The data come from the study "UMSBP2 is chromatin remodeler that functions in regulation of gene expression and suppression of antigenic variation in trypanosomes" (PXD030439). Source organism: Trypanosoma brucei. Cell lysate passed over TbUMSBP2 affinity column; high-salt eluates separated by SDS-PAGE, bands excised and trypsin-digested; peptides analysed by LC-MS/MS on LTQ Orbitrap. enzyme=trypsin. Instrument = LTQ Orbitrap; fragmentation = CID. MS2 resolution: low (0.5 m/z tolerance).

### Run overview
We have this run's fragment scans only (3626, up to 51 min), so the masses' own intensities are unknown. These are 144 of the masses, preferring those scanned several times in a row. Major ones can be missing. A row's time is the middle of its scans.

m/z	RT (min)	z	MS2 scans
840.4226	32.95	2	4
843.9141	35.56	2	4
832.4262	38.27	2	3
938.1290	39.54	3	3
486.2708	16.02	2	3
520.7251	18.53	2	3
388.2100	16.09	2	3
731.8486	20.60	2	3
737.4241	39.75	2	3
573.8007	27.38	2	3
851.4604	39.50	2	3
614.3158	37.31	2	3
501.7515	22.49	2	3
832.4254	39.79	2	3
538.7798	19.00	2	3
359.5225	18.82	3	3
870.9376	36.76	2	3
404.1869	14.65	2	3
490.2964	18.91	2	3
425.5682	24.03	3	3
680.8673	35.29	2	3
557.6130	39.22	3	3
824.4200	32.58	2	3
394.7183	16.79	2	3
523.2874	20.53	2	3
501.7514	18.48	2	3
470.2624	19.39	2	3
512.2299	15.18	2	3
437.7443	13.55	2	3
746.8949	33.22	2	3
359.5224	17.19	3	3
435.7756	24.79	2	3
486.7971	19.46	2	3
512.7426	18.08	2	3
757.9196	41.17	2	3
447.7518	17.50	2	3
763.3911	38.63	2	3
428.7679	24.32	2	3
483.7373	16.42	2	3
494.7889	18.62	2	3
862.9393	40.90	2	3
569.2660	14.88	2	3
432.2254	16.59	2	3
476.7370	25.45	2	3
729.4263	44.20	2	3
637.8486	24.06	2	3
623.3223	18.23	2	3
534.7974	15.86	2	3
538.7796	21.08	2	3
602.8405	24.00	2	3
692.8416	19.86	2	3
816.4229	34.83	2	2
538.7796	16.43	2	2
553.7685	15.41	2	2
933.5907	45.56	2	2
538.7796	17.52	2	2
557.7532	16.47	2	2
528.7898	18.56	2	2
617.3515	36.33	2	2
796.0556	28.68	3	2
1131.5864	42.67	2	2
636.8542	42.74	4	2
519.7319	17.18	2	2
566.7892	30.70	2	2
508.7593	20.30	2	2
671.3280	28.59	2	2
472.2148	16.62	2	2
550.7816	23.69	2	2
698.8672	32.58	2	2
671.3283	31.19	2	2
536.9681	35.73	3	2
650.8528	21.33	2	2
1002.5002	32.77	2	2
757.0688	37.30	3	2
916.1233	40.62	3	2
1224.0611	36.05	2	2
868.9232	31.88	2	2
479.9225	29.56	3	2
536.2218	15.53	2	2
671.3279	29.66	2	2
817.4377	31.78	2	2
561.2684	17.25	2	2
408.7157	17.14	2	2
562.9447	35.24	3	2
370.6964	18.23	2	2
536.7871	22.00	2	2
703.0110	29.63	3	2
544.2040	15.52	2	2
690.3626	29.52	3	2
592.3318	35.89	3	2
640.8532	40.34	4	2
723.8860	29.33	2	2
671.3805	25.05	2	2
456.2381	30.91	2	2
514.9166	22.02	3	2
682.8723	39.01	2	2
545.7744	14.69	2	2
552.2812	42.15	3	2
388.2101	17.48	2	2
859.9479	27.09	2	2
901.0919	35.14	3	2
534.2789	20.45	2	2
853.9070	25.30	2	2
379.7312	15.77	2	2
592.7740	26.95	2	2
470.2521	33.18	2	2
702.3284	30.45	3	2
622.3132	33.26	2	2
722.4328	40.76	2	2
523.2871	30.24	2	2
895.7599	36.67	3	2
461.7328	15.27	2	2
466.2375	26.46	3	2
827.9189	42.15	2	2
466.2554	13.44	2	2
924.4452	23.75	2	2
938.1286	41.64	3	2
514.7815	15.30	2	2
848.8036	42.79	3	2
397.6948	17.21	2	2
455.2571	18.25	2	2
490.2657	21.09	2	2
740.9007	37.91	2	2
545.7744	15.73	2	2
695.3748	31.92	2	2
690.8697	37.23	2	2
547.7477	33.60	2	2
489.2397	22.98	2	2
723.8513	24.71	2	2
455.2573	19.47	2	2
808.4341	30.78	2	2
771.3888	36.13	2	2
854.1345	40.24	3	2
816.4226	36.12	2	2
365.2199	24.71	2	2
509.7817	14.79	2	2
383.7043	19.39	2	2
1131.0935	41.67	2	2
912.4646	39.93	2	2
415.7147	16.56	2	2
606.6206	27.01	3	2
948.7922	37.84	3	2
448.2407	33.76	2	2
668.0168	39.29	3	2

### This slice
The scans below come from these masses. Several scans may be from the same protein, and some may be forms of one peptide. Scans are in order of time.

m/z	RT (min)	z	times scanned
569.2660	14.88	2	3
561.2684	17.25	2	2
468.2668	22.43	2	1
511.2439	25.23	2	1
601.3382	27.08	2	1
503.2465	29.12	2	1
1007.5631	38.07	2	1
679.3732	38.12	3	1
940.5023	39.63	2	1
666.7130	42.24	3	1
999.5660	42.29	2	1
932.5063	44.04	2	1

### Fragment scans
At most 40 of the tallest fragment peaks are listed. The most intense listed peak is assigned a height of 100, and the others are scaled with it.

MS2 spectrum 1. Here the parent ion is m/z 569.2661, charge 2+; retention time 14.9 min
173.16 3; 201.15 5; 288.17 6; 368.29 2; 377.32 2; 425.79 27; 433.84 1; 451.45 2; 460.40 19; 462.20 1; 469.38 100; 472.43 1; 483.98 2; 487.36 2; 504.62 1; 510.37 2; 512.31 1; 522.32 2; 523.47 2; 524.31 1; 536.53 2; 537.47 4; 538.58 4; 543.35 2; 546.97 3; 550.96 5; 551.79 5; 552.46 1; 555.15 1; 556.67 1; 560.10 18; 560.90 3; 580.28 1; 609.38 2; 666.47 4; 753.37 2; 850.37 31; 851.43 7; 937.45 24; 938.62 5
Match: TVSPSGSAM[Oxidation]ER
P(correct): 99%
From: Glycerol kinase, glycosomal (GK, Q9NJP9)
Interpreted peaks:
173.16 3 [a2]; 201.15 5 [b2]; 288.17 6 [b3]; 368.29 2 [unassigned]; 377.32 2 [y7 2+]; 425.79 27 [y8 2+]; 433.84 1 [unassigned]; 451.45 2 [unassigned]; 460.40 19 [y9-H2O 2+]; 462.20 1 [unassigned]; 469.38 100 [y9 2+]; 472.43 1 [unassigned]; 483.98 2 [unassigned]; 487.36 2 [unassigned]; 504.62 1 [unassigned]; 510.37 2 [unassigned]; 512.31 1 [unassigned]; 522.32 2 [y4]; 523.47 2 [unassigned]; 524.31 1 [unassigned]; 536.53 2 [unassigned]; 537.47 4 [unassigned]; 538.58 4 [unassigned]; 543.35 2 [unassigned]; 546.97 3 [unassigned]; 550.96 5 [unassigned]; 551.79 5 [unassigned]; 552.46 1 [unassigned]; 555.15 1 [unassigned]; 556.67 1 [unassigned]; 560.10 18 [parent-H2O 2+]; 560.90 3 [unassigned]; 580.28 1 [unassigned]; 609.38 2 [unassigned]; 666.47 4 [y6]; 753.37 2 [unassigned]; 850.37 31 [y8]; 851.43 7 [y8 isotope]; 937.45 24 [y9]; 938.62 5 [y9 isotope]

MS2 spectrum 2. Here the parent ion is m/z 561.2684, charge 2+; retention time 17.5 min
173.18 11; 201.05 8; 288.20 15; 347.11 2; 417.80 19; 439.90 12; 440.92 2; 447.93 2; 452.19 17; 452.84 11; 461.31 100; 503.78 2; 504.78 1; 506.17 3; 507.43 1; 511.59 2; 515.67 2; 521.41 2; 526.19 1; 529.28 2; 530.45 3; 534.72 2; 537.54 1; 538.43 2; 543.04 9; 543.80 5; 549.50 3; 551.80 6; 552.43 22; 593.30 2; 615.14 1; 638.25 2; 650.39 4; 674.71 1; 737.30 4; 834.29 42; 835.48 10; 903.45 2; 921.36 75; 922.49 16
Relative to scan 1, the neutral mass is about 16.00 Da lighter. The peaks in common include that scan's b2 and b3. Moved by the same mass, divided by the ion's charge: scan 1's y4 to 506.17, y6 to 650.39, y8 to 834.29, y8 2+ to 417.80, y9 to 921.36.
Match: TVSPSGSAMER
P(correct): 99%
From: Glycerol kinase, glycosomal (GK, Q9NJP9)
Interpreted peaks:
173.18 11 [a2]; 201.05 8 [b2]; 288.20 15 [b3]; 347.11 2 [unassigned]; 417.80 19 [y8 2+]; 439.90 12 [unassigned]; 440.92 2 [unassigned]; 447.93 2 [unassigned]; 452.19 17 [y9-H2O 2+]; 452.84 11 [unassigned]; 461.31 100 [y9 2+]; 503.78 2 [unassigned]; 504.78 1 [unassigned]; 506.17 3 [y4]; 507.43 1 [unassigned]; 511.59 2 [unassigned]; 515.67 2 [unassigned]; 521.41 2 [unassigned]; 526.19 1 [unassigned]; 529.28 2 [b6]; 530.45 3 [unassigned]; 534.72 2 [unassigned]; 537.54 1 [unassigned]; 538.43 2 [unassigned]; 543.04 9 [unassigned]; 543.80 5 [unassigned]; 549.50 3 [unassigned]; 551.80 6 [unassigned]; 552.43 22 [parent-H2O 2+]; 593.30 2 [y5]; 615.14 1 [unassigned]; 638.25 2 [unassigned]; 650.39 4 [y6]; 674.71 1 [unassigned]; 737.30 4 [y7]; 834.29 42 [y8]; 835.48 10 [y8 isotope]; 903.45 2 [y9-H2O]; 921.36 75 [y9]; 922.49 16 [y9 isotope]

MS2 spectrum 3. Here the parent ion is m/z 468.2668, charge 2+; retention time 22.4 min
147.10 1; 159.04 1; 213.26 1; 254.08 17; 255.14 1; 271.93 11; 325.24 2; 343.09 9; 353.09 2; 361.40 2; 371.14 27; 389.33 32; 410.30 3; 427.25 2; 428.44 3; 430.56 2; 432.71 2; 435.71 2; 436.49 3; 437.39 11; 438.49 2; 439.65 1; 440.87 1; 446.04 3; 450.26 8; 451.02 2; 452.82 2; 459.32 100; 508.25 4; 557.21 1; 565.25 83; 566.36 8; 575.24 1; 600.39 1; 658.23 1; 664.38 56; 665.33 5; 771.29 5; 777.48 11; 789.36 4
Match: GTIVGM[Oxidation]TLK
P(correct): 99%
From: Glycerol kinase, glycosomal (GK, Q9NJP9)
Interpreted peaks:
147.10 1 [y1]; 159.04 1 [unassigned]; 213.26 1 [unassigned]; 254.08 17 [b3-H2O]; 255.14 1 [unassigned]; 271.93 11 [b3]; 325.24 2 [unassigned]; 343.09 9 [unassigned]; 353.09 2 [b4-H2O]; 361.40 2 [unassigned]; 371.14 27 [b4]; 389.33 32 [y7 2+]; 410.30 3 [b5-H2O]; 427.25 2 [unassigned]; 428.44 3 [unassigned]; 430.56 2 [unassigned]; 432.71 2 [unassigned]; 435.71 2 [unassigned]; 436.49 3 [unassigned]; 437.39 11 [unassigned]; 438.49 2 [unassigned]; 439.65 1 [unassigned]; 440.87 1 [unassigned]; 446.04 3 [unassigned]; 450.26 8 [unassigned]; 451.02 2 [unassigned]; 452.82 2 [unassigned]; 459.32 100 [parent-H2O 2+]; 508.25 4 [y4]; 557.21 1 [unassigned]; 565.25 83 [y5]; 566.36 8 [y5 isotope]; 575.24 1 [b6]; 600.39 1 [unassigned]; 658.23 1 [unassigned]; 664.38 56 [y6]; 665.33 5 [y6 isotope]; 771.29 5 [b8-H2O]; 777.48 11 [y7]; 789.36 4 [b8]

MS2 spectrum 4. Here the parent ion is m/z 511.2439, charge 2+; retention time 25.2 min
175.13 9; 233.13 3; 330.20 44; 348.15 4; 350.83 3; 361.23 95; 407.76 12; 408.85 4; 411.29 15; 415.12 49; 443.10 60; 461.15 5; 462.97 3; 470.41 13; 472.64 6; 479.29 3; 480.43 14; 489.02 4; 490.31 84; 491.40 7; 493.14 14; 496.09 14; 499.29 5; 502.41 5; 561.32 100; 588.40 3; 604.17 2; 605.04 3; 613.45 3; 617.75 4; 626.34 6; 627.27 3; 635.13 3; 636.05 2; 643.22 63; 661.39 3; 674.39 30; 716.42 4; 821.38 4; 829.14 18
Match: EAM[Oxidation]IAEWR
P(correct): 99%
From: Glycerol kinase, glycosomal (GK, Q9NJP9)
Interpreted peaks:
175.13 9 [y1]; 233.13 3 [unassigned]; 330.20 44 [b3-H2O]; 348.15 4 [b3]; 350.83 3 [unassigned]; 361.23 95 [y2]; 407.76 12 [unassigned]; 408.85 4 [unassigned]; 411.29 15 [y6 2+]; 415.12 49 [unassigned]; 443.10 60 [unassigned]; 461.15 5 [b4]; 462.97 3 [unassigned]; 470.41 13 [unassigned]; 472.64 6 [unassigned]; 479.29 3 [unassigned]; 480.43 14 [unassigned]; 489.02 4 [unassigned]; 490.31 84 [y3]; 491.40 7 [y3 isotope]; 493.14 14 [unassigned]; 496.09 14 [unassigned]; 499.29 5 [unassigned]; 502.41 5 [parent-H2O 2+]; 561.32 100 [y4]; 588.40 3 [unassigned]; 604.17 2 [unassigned]; 605.04 3 [unassigned]; 613.45 3 [unassigned]; 617.75 4 [unassigned]; 626.34 6 [unassigned]; 627.27 3 [unassigned]; 635.13 3 [unassigned]; 636.05 2 [unassigned]; 643.22 63 [b6-H2O]; 661.39 3 [b6]; 674.39 30 [y5]; 716.42 4 [unassigned]; 821.38 4 [y6]; 829.14 18 [unassigned]

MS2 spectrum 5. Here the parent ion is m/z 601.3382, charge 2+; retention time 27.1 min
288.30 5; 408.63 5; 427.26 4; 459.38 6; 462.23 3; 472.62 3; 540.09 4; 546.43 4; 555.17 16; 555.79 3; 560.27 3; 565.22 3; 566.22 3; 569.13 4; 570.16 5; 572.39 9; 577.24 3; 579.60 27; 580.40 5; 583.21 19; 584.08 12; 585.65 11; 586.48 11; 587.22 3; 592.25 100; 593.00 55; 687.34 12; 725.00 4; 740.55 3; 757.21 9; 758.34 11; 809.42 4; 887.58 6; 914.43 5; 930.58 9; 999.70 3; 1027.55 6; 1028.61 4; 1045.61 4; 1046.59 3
Match: RDAGLNLSSLR
P(correct): 80%
From: Glycerol kinase, glycosomal (GK, Q9NJP9), if the peptide is right
Interpreted peaks:
288.30 5 [unassigned]; 408.63 5 [unassigned]; 427.26 4 [unassigned]; 459.38 6 [unassigned]; 462.23 3 [y4]; 472.62 3 [unassigned]; 540.09 4 [unassigned]; 546.43 4 [unassigned]; 555.17 16 [unassigned]; 555.79 3 [unassigned]; 560.27 3 [unassigned]; 565.22 3 [unassigned]; 566.22 3 [unassigned]; 569.13 4 [unassigned]; 570.16 5 [unassigned]; 572.39 9 [unassigned]; 577.24 3 [unassigned]; 579.60 27 [unassigned]; 580.40 5 [unassigned]; 583.21 19 [unassigned]; 584.08 12 [unassigned]; 585.65 11 [unassigned]; 586.48 11 [unassigned]; 587.22 3 [unassigned]; 592.25 100 [parent-H2O 2+]; 593.00 55 [unassigned]; 687.34 12 [unassigned]; 725.00 4 [unassigned]; 740.55 3 [b7]; 757.21 9 [unassigned]; 758.34 11 [unassigned]; 809.42 4 [b8-H2O]; 887.58 6 [unassigned]; 914.43 5 [b9]; 930.58 9 [y9]; 999.70 3 [unassigned]; 1027.55 6 [unassigned]; 1028.61 4 [unassigned]; 1045.61 4 [y10]; 1046.59 3 [y10 isotope]

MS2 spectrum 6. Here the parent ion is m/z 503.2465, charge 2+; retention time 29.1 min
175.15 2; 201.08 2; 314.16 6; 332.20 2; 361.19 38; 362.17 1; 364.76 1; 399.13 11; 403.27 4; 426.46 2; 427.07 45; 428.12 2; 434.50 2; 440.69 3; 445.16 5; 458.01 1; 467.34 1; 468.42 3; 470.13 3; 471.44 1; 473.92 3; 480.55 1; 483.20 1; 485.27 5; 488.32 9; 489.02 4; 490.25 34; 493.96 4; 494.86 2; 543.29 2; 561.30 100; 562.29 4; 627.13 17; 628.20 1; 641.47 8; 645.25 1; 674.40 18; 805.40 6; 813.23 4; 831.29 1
Against scan 4, this peptide measures about 15.99 Da lighter. The peaks in common include that scan's y1, y2, y3, y4 and y5. Moved by the same mass, divided by the ion's charge: that scan's b3 to 332.20, b4 to 445.16, y6 to 805.40, y6 2+ to 403.27.
Match: EAMIAEWR
P(correct): 99%
From: Glycerol kinase, glycosomal (GK, Q9NJP9)
Interpreted peaks:
175.15 2 [y1]; 201.08 2 [b2]; 314.16 6 [b3-H2O]; 332.20 2 [b3]; 361.19 38 [y2]; 362.17 1 [y2 isotope]; 364.76 1 [unassigned]; 399.13 11 [unassigned]; 403.27 4 [y6 2+]; 426.46 2 [unassigned]; 427.07 45 [unassigned]; 428.12 2 [unassigned]; 434.50 2 [unassigned]; 440.69 3 [unassigned]; 445.16 5 [b4]; 458.01 1 [unassigned]; 467.34 1 [unassigned]; 468.42 3 [unassigned]; 470.13 3 [unassigned]; 471.44 1 [unassigned]; 473.92 3 [unassigned]; 480.55 1 [unassigned]; 483.20 1 [unassigned]; 485.27 5 [unassigned]; 488.32 9 [a5]; 489.02 4 [unassigned]; 490.25 34 [y3]; 493.96 4 [unassigned]; 494.86 2 [unassigned]; 543.29 2 [y4-H2O]; 561.30 100 [y4]; 562.29 4 [y4 isotope]; 627.13 17 [unassigned]; 628.20 1 [unassigned]; 641.47 8 [unassigned]; 645.25 1 [unassigned]; 674.40 18 [y5]; 805.40 6 [y6]; 813.23 4 [unassigned]; 831.29 1 [unassigned]

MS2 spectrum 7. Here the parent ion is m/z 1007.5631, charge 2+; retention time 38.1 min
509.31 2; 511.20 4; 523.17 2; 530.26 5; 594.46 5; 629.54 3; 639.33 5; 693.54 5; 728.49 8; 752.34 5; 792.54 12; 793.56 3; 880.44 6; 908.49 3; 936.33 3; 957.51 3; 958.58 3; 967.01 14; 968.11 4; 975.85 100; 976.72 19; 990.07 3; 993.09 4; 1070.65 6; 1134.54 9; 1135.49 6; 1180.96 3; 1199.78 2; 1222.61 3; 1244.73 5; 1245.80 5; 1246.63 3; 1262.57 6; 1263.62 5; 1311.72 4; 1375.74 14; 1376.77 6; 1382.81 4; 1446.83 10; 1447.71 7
Match: AALQAIALQLNDVVGSM[Oxidation]KR
P(correct): 99%
From: Glycerol kinase, glycosomal (GK, Q9NJP9)
Interpreted peaks:
509.31 2 [unassigned]; 511.20 4 [y9 2+]; 523.17 2 [unassigned]; 530.26 5 [unassigned]; 594.46 5 [y5]; 629.54 3 [unassigned]; 639.33 5 [b7]; 693.54 5 [y6]; 728.49 8 [unassigned]; 752.34 5 [b8]; 792.54 12 [y7]; 793.56 3 [y7 isotope]; 880.44 6 [b9]; 908.49 3 [unassigned]; 936.33 3 [unassigned]; 957.51 3 [unassigned]; 958.58 3 [unassigned]; 967.01 14 [unassigned]; 968.11 4 [unassigned]; 975.85 100 [unassigned]; 976.72 19 [unassigned]; 990.07 3 [unassigned]; 993.09 4 [unassigned]; 1070.65 6 [unassigned]; 1134.54 9 [y10]; 1135.49 6 [y10 isotope]; 1180.96 3 [unassigned]; 1199.78 2 [unassigned]; 1222.61 3 [b12]; 1244.73 5 [y11-H2O]; 1245.80 5 [unassigned]; 1246.63 3 [unassigned]; 1262.57 6 [y11]; 1263.62 5 [y11 isotope]; 1311.72 4 [unassigned]; 1375.74 14 [y12]; 1376.77 6 [y12 isotope]; 1382.81 4 [unassigned]; 1446.83 10 [y13]; 1447.71 7 [y13 isotope]

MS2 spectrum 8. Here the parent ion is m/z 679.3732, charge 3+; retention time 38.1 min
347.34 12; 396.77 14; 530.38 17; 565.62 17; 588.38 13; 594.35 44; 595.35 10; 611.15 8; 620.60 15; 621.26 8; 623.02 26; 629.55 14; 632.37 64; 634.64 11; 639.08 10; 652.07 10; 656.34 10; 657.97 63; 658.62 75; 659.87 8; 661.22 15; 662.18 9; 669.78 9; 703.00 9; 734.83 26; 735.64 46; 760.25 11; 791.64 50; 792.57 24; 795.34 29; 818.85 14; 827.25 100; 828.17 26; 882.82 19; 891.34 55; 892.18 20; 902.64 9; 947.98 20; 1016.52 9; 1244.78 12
Match: AALQAIALQLNDVVGSM[Oxidation]KR with a sodium ion in place of a proton (+21.982 Da) (unlocalised)
P(correct): 90%
From: Glycerol kinase, glycosomal (GK, Q9NJP9)
Interpreted peaks:
347.34 12 [y6 2+]; 396.77 14 [y7 2+]; 530.38 17 [unassigned]; 565.62 17 [unassigned]; 588.38 13 [unassigned]; 594.35 44 [y5]; 595.35 10 [y5 isotope]; 611.15 8 [unassigned]; 620.60 15 [unassigned]; 621.26 8 [unassigned]; 623.02 26 [b12 2+]; 629.55 14 [unassigned]; 632.37 64 [y17 3+]; 634.64 11 [unassigned]; 639.08 10 [unassigned]; 652.07 10 [unassigned]; 656.34 10 [unassigned]; 657.97 63 [unassigned]; 658.62 75 [unassigned]; 659.87 8 [unassigned]; 661.22 15 [unassigned]; 662.18 9 [unassigned]; 669.78 9 [unassigned]; 703.00 9 [unassigned]; 734.83 26 [y13 2+]; 735.64 46 [unassigned]; 760.25 11 [unassigned]; 791.64 50 [y14 2+]; 792.57 24 [unassigned]; 795.34 29 [unassigned]; 818.85 14 [unassigned]; 827.25 100 [y15 2+]; 828.17 26 [unassigned]; 882.82 19 [unassigned]; 891.34 55 [y16 2+]; 892.18 20 [unassigned]; 902.64 9 [unassigned]; 947.98 20 [y17 2+]; 1016.52 9 [unassigned]; 1244.78 12 [b12]

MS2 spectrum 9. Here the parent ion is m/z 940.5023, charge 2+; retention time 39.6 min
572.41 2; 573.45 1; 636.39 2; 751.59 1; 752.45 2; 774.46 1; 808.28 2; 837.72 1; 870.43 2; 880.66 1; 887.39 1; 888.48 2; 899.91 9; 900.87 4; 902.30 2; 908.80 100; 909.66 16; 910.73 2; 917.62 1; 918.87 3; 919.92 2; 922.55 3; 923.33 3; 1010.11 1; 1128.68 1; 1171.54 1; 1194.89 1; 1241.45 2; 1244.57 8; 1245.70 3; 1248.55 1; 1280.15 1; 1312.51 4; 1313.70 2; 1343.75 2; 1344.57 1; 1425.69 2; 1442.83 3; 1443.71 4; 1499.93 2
Match: AALQAIALQLNDVVGSM[Oxidation]K + a sodium ion in place of a proton (+21.982 Da) (site open)
P(correct): 40%
From: Glycerol kinase, glycosomal (GK, Q9NJP9), if the peptide is right
Interpreted peaks:
572.41 2 [unassigned]; 573.45 1 [unassigned]; 636.39 2 [y6]; 751.59 1 [unassigned]; 752.45 2 [unassigned]; 774.46 1 [unassigned]; 808.28 2 [unassigned]; 837.72 1 [unassigned]; 870.43 2 [unassigned]; 880.66 1 [unassigned]; 887.39 1 [unassigned]; 888.48 2 [unassigned]; 899.91 9 [unassigned]; 900.87 4 [unassigned]; 902.30 2 [unassigned]; 908.80 100 [unassigned]; 909.66 16 [unassigned]; 910.73 2 [unassigned]; 917.62 1 [unassigned]; 918.87 3 [unassigned]; 919.92 2 [unassigned]; 922.55 3 [unassigned]; 923.33 3 [unassigned]; 1010.11 1 [unassigned]; 1128.68 1 [unassigned]; 1171.54 1 [unassigned]; 1194.89 1 [unassigned]; 1241.45 2 [y11]; 1244.57 8 [b12]; 1245.70 3 [b12 isotope]; 1248.55 1 [unassigned]; 1280.15 1 [unassigned]; 1312.51 4 [y12]; 1313.70 2 [y12 isotope]; 1343.75 2 [b13]; 1344.57 1 [b13 isotope]; 1425.69 2 [unassigned]; 1442.83 3 [b14]; 1443.71 4 [unassigned]; 1499.93 2 [unassigned]

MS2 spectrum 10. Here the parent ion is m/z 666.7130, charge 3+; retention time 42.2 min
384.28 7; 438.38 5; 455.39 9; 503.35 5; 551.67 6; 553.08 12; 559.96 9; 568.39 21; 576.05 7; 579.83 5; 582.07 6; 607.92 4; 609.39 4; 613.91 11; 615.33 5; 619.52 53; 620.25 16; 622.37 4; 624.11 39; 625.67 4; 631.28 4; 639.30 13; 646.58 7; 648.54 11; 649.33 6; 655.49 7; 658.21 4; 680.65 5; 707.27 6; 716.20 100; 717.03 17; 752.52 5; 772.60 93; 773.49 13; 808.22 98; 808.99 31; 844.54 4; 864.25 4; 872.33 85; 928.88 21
Compared with scan 8, this peptide measures about 37.98 Da lighter. Moved by the same mass, divided by the ion's charge: that scan's y13 2+ to 716.20, y14 2+ to 772.60, y15 2+ to 808.22, y16 2+ to 872.33, y17 2+ to 928.88.
Match: AALQAIALQLNDVVGSMKR
P(correct): 99%
From: Glycerol kinase, glycosomal (GK, Q9NJP9)
Interpreted peaks:
384.28 7 [b4]; 438.38 5 [unassigned]; 455.39 9 [b5]; 503.35 5 [unassigned]; 551.67 6 [unassigned]; 553.08 12 [unassigned]; 559.96 9 [y10 2+]; 568.39 21 [b6]; 576.05 7 [unassigned]; 579.83 5 [unassigned]; 582.07 6 [unassigned]; 607.92 4 [unassigned]; 609.39 4 [unassigned]; 613.91 11 [unassigned]; 615.33 5 [unassigned]; 619.52 53 [y17 3+]; 620.25 16 [unassigned]; 622.37 4 [b7-NH3]; 624.11 39 [y11 2+]; 625.67 4 [unassigned]; 631.28 4 [unassigned]; 639.30 13 [b7]; 646.58 7 [unassigned]; 648.54 11 [unassigned]; 649.33 6 [unassigned]; 655.49 7 [unassigned]; 658.21 4 [unassigned]; 680.65 5 [y12 2+]; 707.27 6 [unassigned]; 716.20 100 [y13 2+]; 717.03 17 [unassigned]; 752.52 5 [b8]; 772.60 93 [y14 2+]; 773.49 13 [unassigned]; 808.22 98 [y15 2+]; 808.99 31 [unassigned]; 844.54 4 [unassigned]; 864.25 4 [unassigned]; 872.33 85 [y16 2+]; 928.88 21 [y17 2+]

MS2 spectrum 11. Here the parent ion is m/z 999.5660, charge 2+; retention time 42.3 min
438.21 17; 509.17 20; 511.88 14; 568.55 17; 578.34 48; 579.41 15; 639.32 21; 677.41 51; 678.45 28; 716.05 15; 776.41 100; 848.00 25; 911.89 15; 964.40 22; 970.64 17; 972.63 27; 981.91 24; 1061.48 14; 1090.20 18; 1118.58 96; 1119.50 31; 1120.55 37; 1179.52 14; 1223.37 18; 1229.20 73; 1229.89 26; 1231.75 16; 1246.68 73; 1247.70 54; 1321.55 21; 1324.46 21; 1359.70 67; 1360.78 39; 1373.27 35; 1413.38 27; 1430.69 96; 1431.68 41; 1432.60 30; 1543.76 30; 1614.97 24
Same neutral mass as scan 10, at another charge and at about the same time. Recurring here: scan 10's b6, b7 and y13 2+.
Match: AALQAIALQLNDVVGSMKR
P(correct): 99%
From: Glycerol kinase, glycosomal (GK, Q9NJP9)
Interpreted peaks:
438.21 17 [b5-NH3]; 509.17 20 [unassigned]; 511.88 14 [unassigned]; 568.55 17 [b6]; 578.34 48 [y5]; 579.41 15 [y5 isotope]; 639.32 21 [b7]; 677.41 51 [y6]; 678.45 28 [y6 isotope]; 716.05 15 [y13 2+]; 776.41 100 [y7]; 848.00 25 [unassigned]; 911.89 15 [unassigned]; 964.40 22 [y18 2+]; 970.64 17 [unassigned]; 972.63 27 [unassigned]; 981.91 24 [unassigned]; 1061.48 14 [unassigned]; 1090.20 18 [unassigned]; 1118.58 96 [y10]; 1119.50 31 [y10 isotope]; 1120.55 37 [unassigned]; 1179.52 14 [unassigned]; 1223.37 18 [unassigned]; 1229.20 73 [unassigned]; 1229.89 26 [unassigned]; 1231.75 16 [unassigned]; 1246.68 73 [y11]; 1247.70 54 [y11 isotope]; 1321.55 21 [b13]; 1324.46 21 [unassigned]; 1359.70 67 [y12]; 1360.78 39 [y12 isotope]; 1373.27 35 [unassigned]; 1413.38 27 [unassigned]; 1430.69 96 [y13]; 1431.68 41 [y13 isotope]; 1432.60 30 [unassigned]; 1543.76 30 [y14]; 1614.97 24 [y15]

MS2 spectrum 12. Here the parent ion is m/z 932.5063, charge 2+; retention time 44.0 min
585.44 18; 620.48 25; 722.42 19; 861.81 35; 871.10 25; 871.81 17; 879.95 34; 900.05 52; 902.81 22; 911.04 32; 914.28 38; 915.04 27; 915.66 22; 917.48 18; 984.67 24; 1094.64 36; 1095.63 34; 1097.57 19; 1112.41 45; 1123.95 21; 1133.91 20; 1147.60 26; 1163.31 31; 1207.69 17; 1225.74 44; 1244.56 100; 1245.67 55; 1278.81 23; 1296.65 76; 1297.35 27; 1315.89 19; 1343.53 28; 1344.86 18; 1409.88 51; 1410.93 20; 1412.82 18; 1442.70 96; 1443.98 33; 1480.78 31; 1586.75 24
Compared with scan 11, this peptide measures about 134.12 Da lighter. Moved by the same mass: scan 11's y10 to 984.67 (y9 here), y11 to 1112.41 (y10 here), y12 to 1225.74 (y11 here), y13 to 1296.65 (y12 here), y14 to 1409.88 (y13 here).
Match: AALQAIALQLNDVVGSMK with a sodium ion in place of a proton (+21.982 Da); the site is not settled
P(correct): 90%
From: Glycerol kinase, glycosomal (GK, Q9NJP9)
Interpreted peaks:
585.44 18 [unassigned]; 620.48 25 [y6]; 722.42 19 [unassigned]; 861.81 35 [y16 2+]; 871.10 25 [y8]; 871.81 17 [unassigned]; 879.95 34 [unassigned]; 900.05 52 [unassigned]; 902.81 22 [unassigned]; 911.04 32 [unassigned]; 914.28 38 [unassigned]; 915.04 27 [unassigned]; 915.66 22 [unassigned]; 917.48 18 [unassigned]; 984.67 24 [y9]; 1094.64 36 [unassigned]; 1095.63 34 [unassigned]; 1097.57 19 [unassigned]; 1112.41 45 [y10]; 1123.95 21 [unassigned]; 1133.91 20 [unassigned]; 1147.60 26 [unassigned]; 1163.31 31 [unassigned]; 1207.69 17 [y11-H2O]; 1225.74 44 [y11]; 1244.56 100 [b12]; 1245.67 55 [b12 isotope]; 1278.81 23 [unassigned]; 1296.65 76 [y12]; 1297.35 27 [unassigned]; 1315.89 19 [unassigned]; 1343.53 28 [b13]; 1344.86 18 [unassigned]; 1409.88 51 [y13]; 1410.93 20 [y13 isotope]; 1412.82 18 [unassigned]; 1442.70 96 [b14]; 1443.98 33 [unassigned]; 1480.78 31 [y14]; 1586.75 24 [b16]

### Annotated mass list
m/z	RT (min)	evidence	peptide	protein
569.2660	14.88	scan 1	TVSPSGSAM[Oxidation]ER	GK
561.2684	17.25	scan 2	TVSPSGSAMER	GK
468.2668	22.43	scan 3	GTIVGM[Oxidation]TLK	GK
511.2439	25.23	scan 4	EAM[Oxidation]IAEWR	GK
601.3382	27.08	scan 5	RDAGLNLSSLR (uncertain)	GK, if the peptide is right
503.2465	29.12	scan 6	EAMIAEWR	GK
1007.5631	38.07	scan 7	AALQAIALQLNDVVGSM[Oxidation]KR	GK
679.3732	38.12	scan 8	AALQAIALQLNDVVGSM[Oxidation]KR plus a sodium ion in place of a proton (+21.982 Da), site not determined	GK
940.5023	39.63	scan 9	AALQAIALQLNDVVGSM[Oxidation]K plus a sodium ion in place of a proton (+21.982 Da), site not determined (only a guess)	GK, if the peptide is right
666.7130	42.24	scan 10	AALQAIALQLNDVVGSMKR	GK
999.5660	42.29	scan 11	AALQAIALQLNDVVGSMKR	GK
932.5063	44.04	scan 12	AALQAIALQLNDVVGSMK with a sodium ion in place of a proton (+21.982 Da) (unlocalised)	GK

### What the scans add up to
- Scans 1, 2, 3, 4, 6, 7, 8, 10, 11 and 12: 5 peptides of Glycerol kinase, glycosomal (GK, Q9NJP9). These scans cover residues 373-381, 390-408 and 483-501 of its 512 residues. Scans 5 and 9 may belong here too.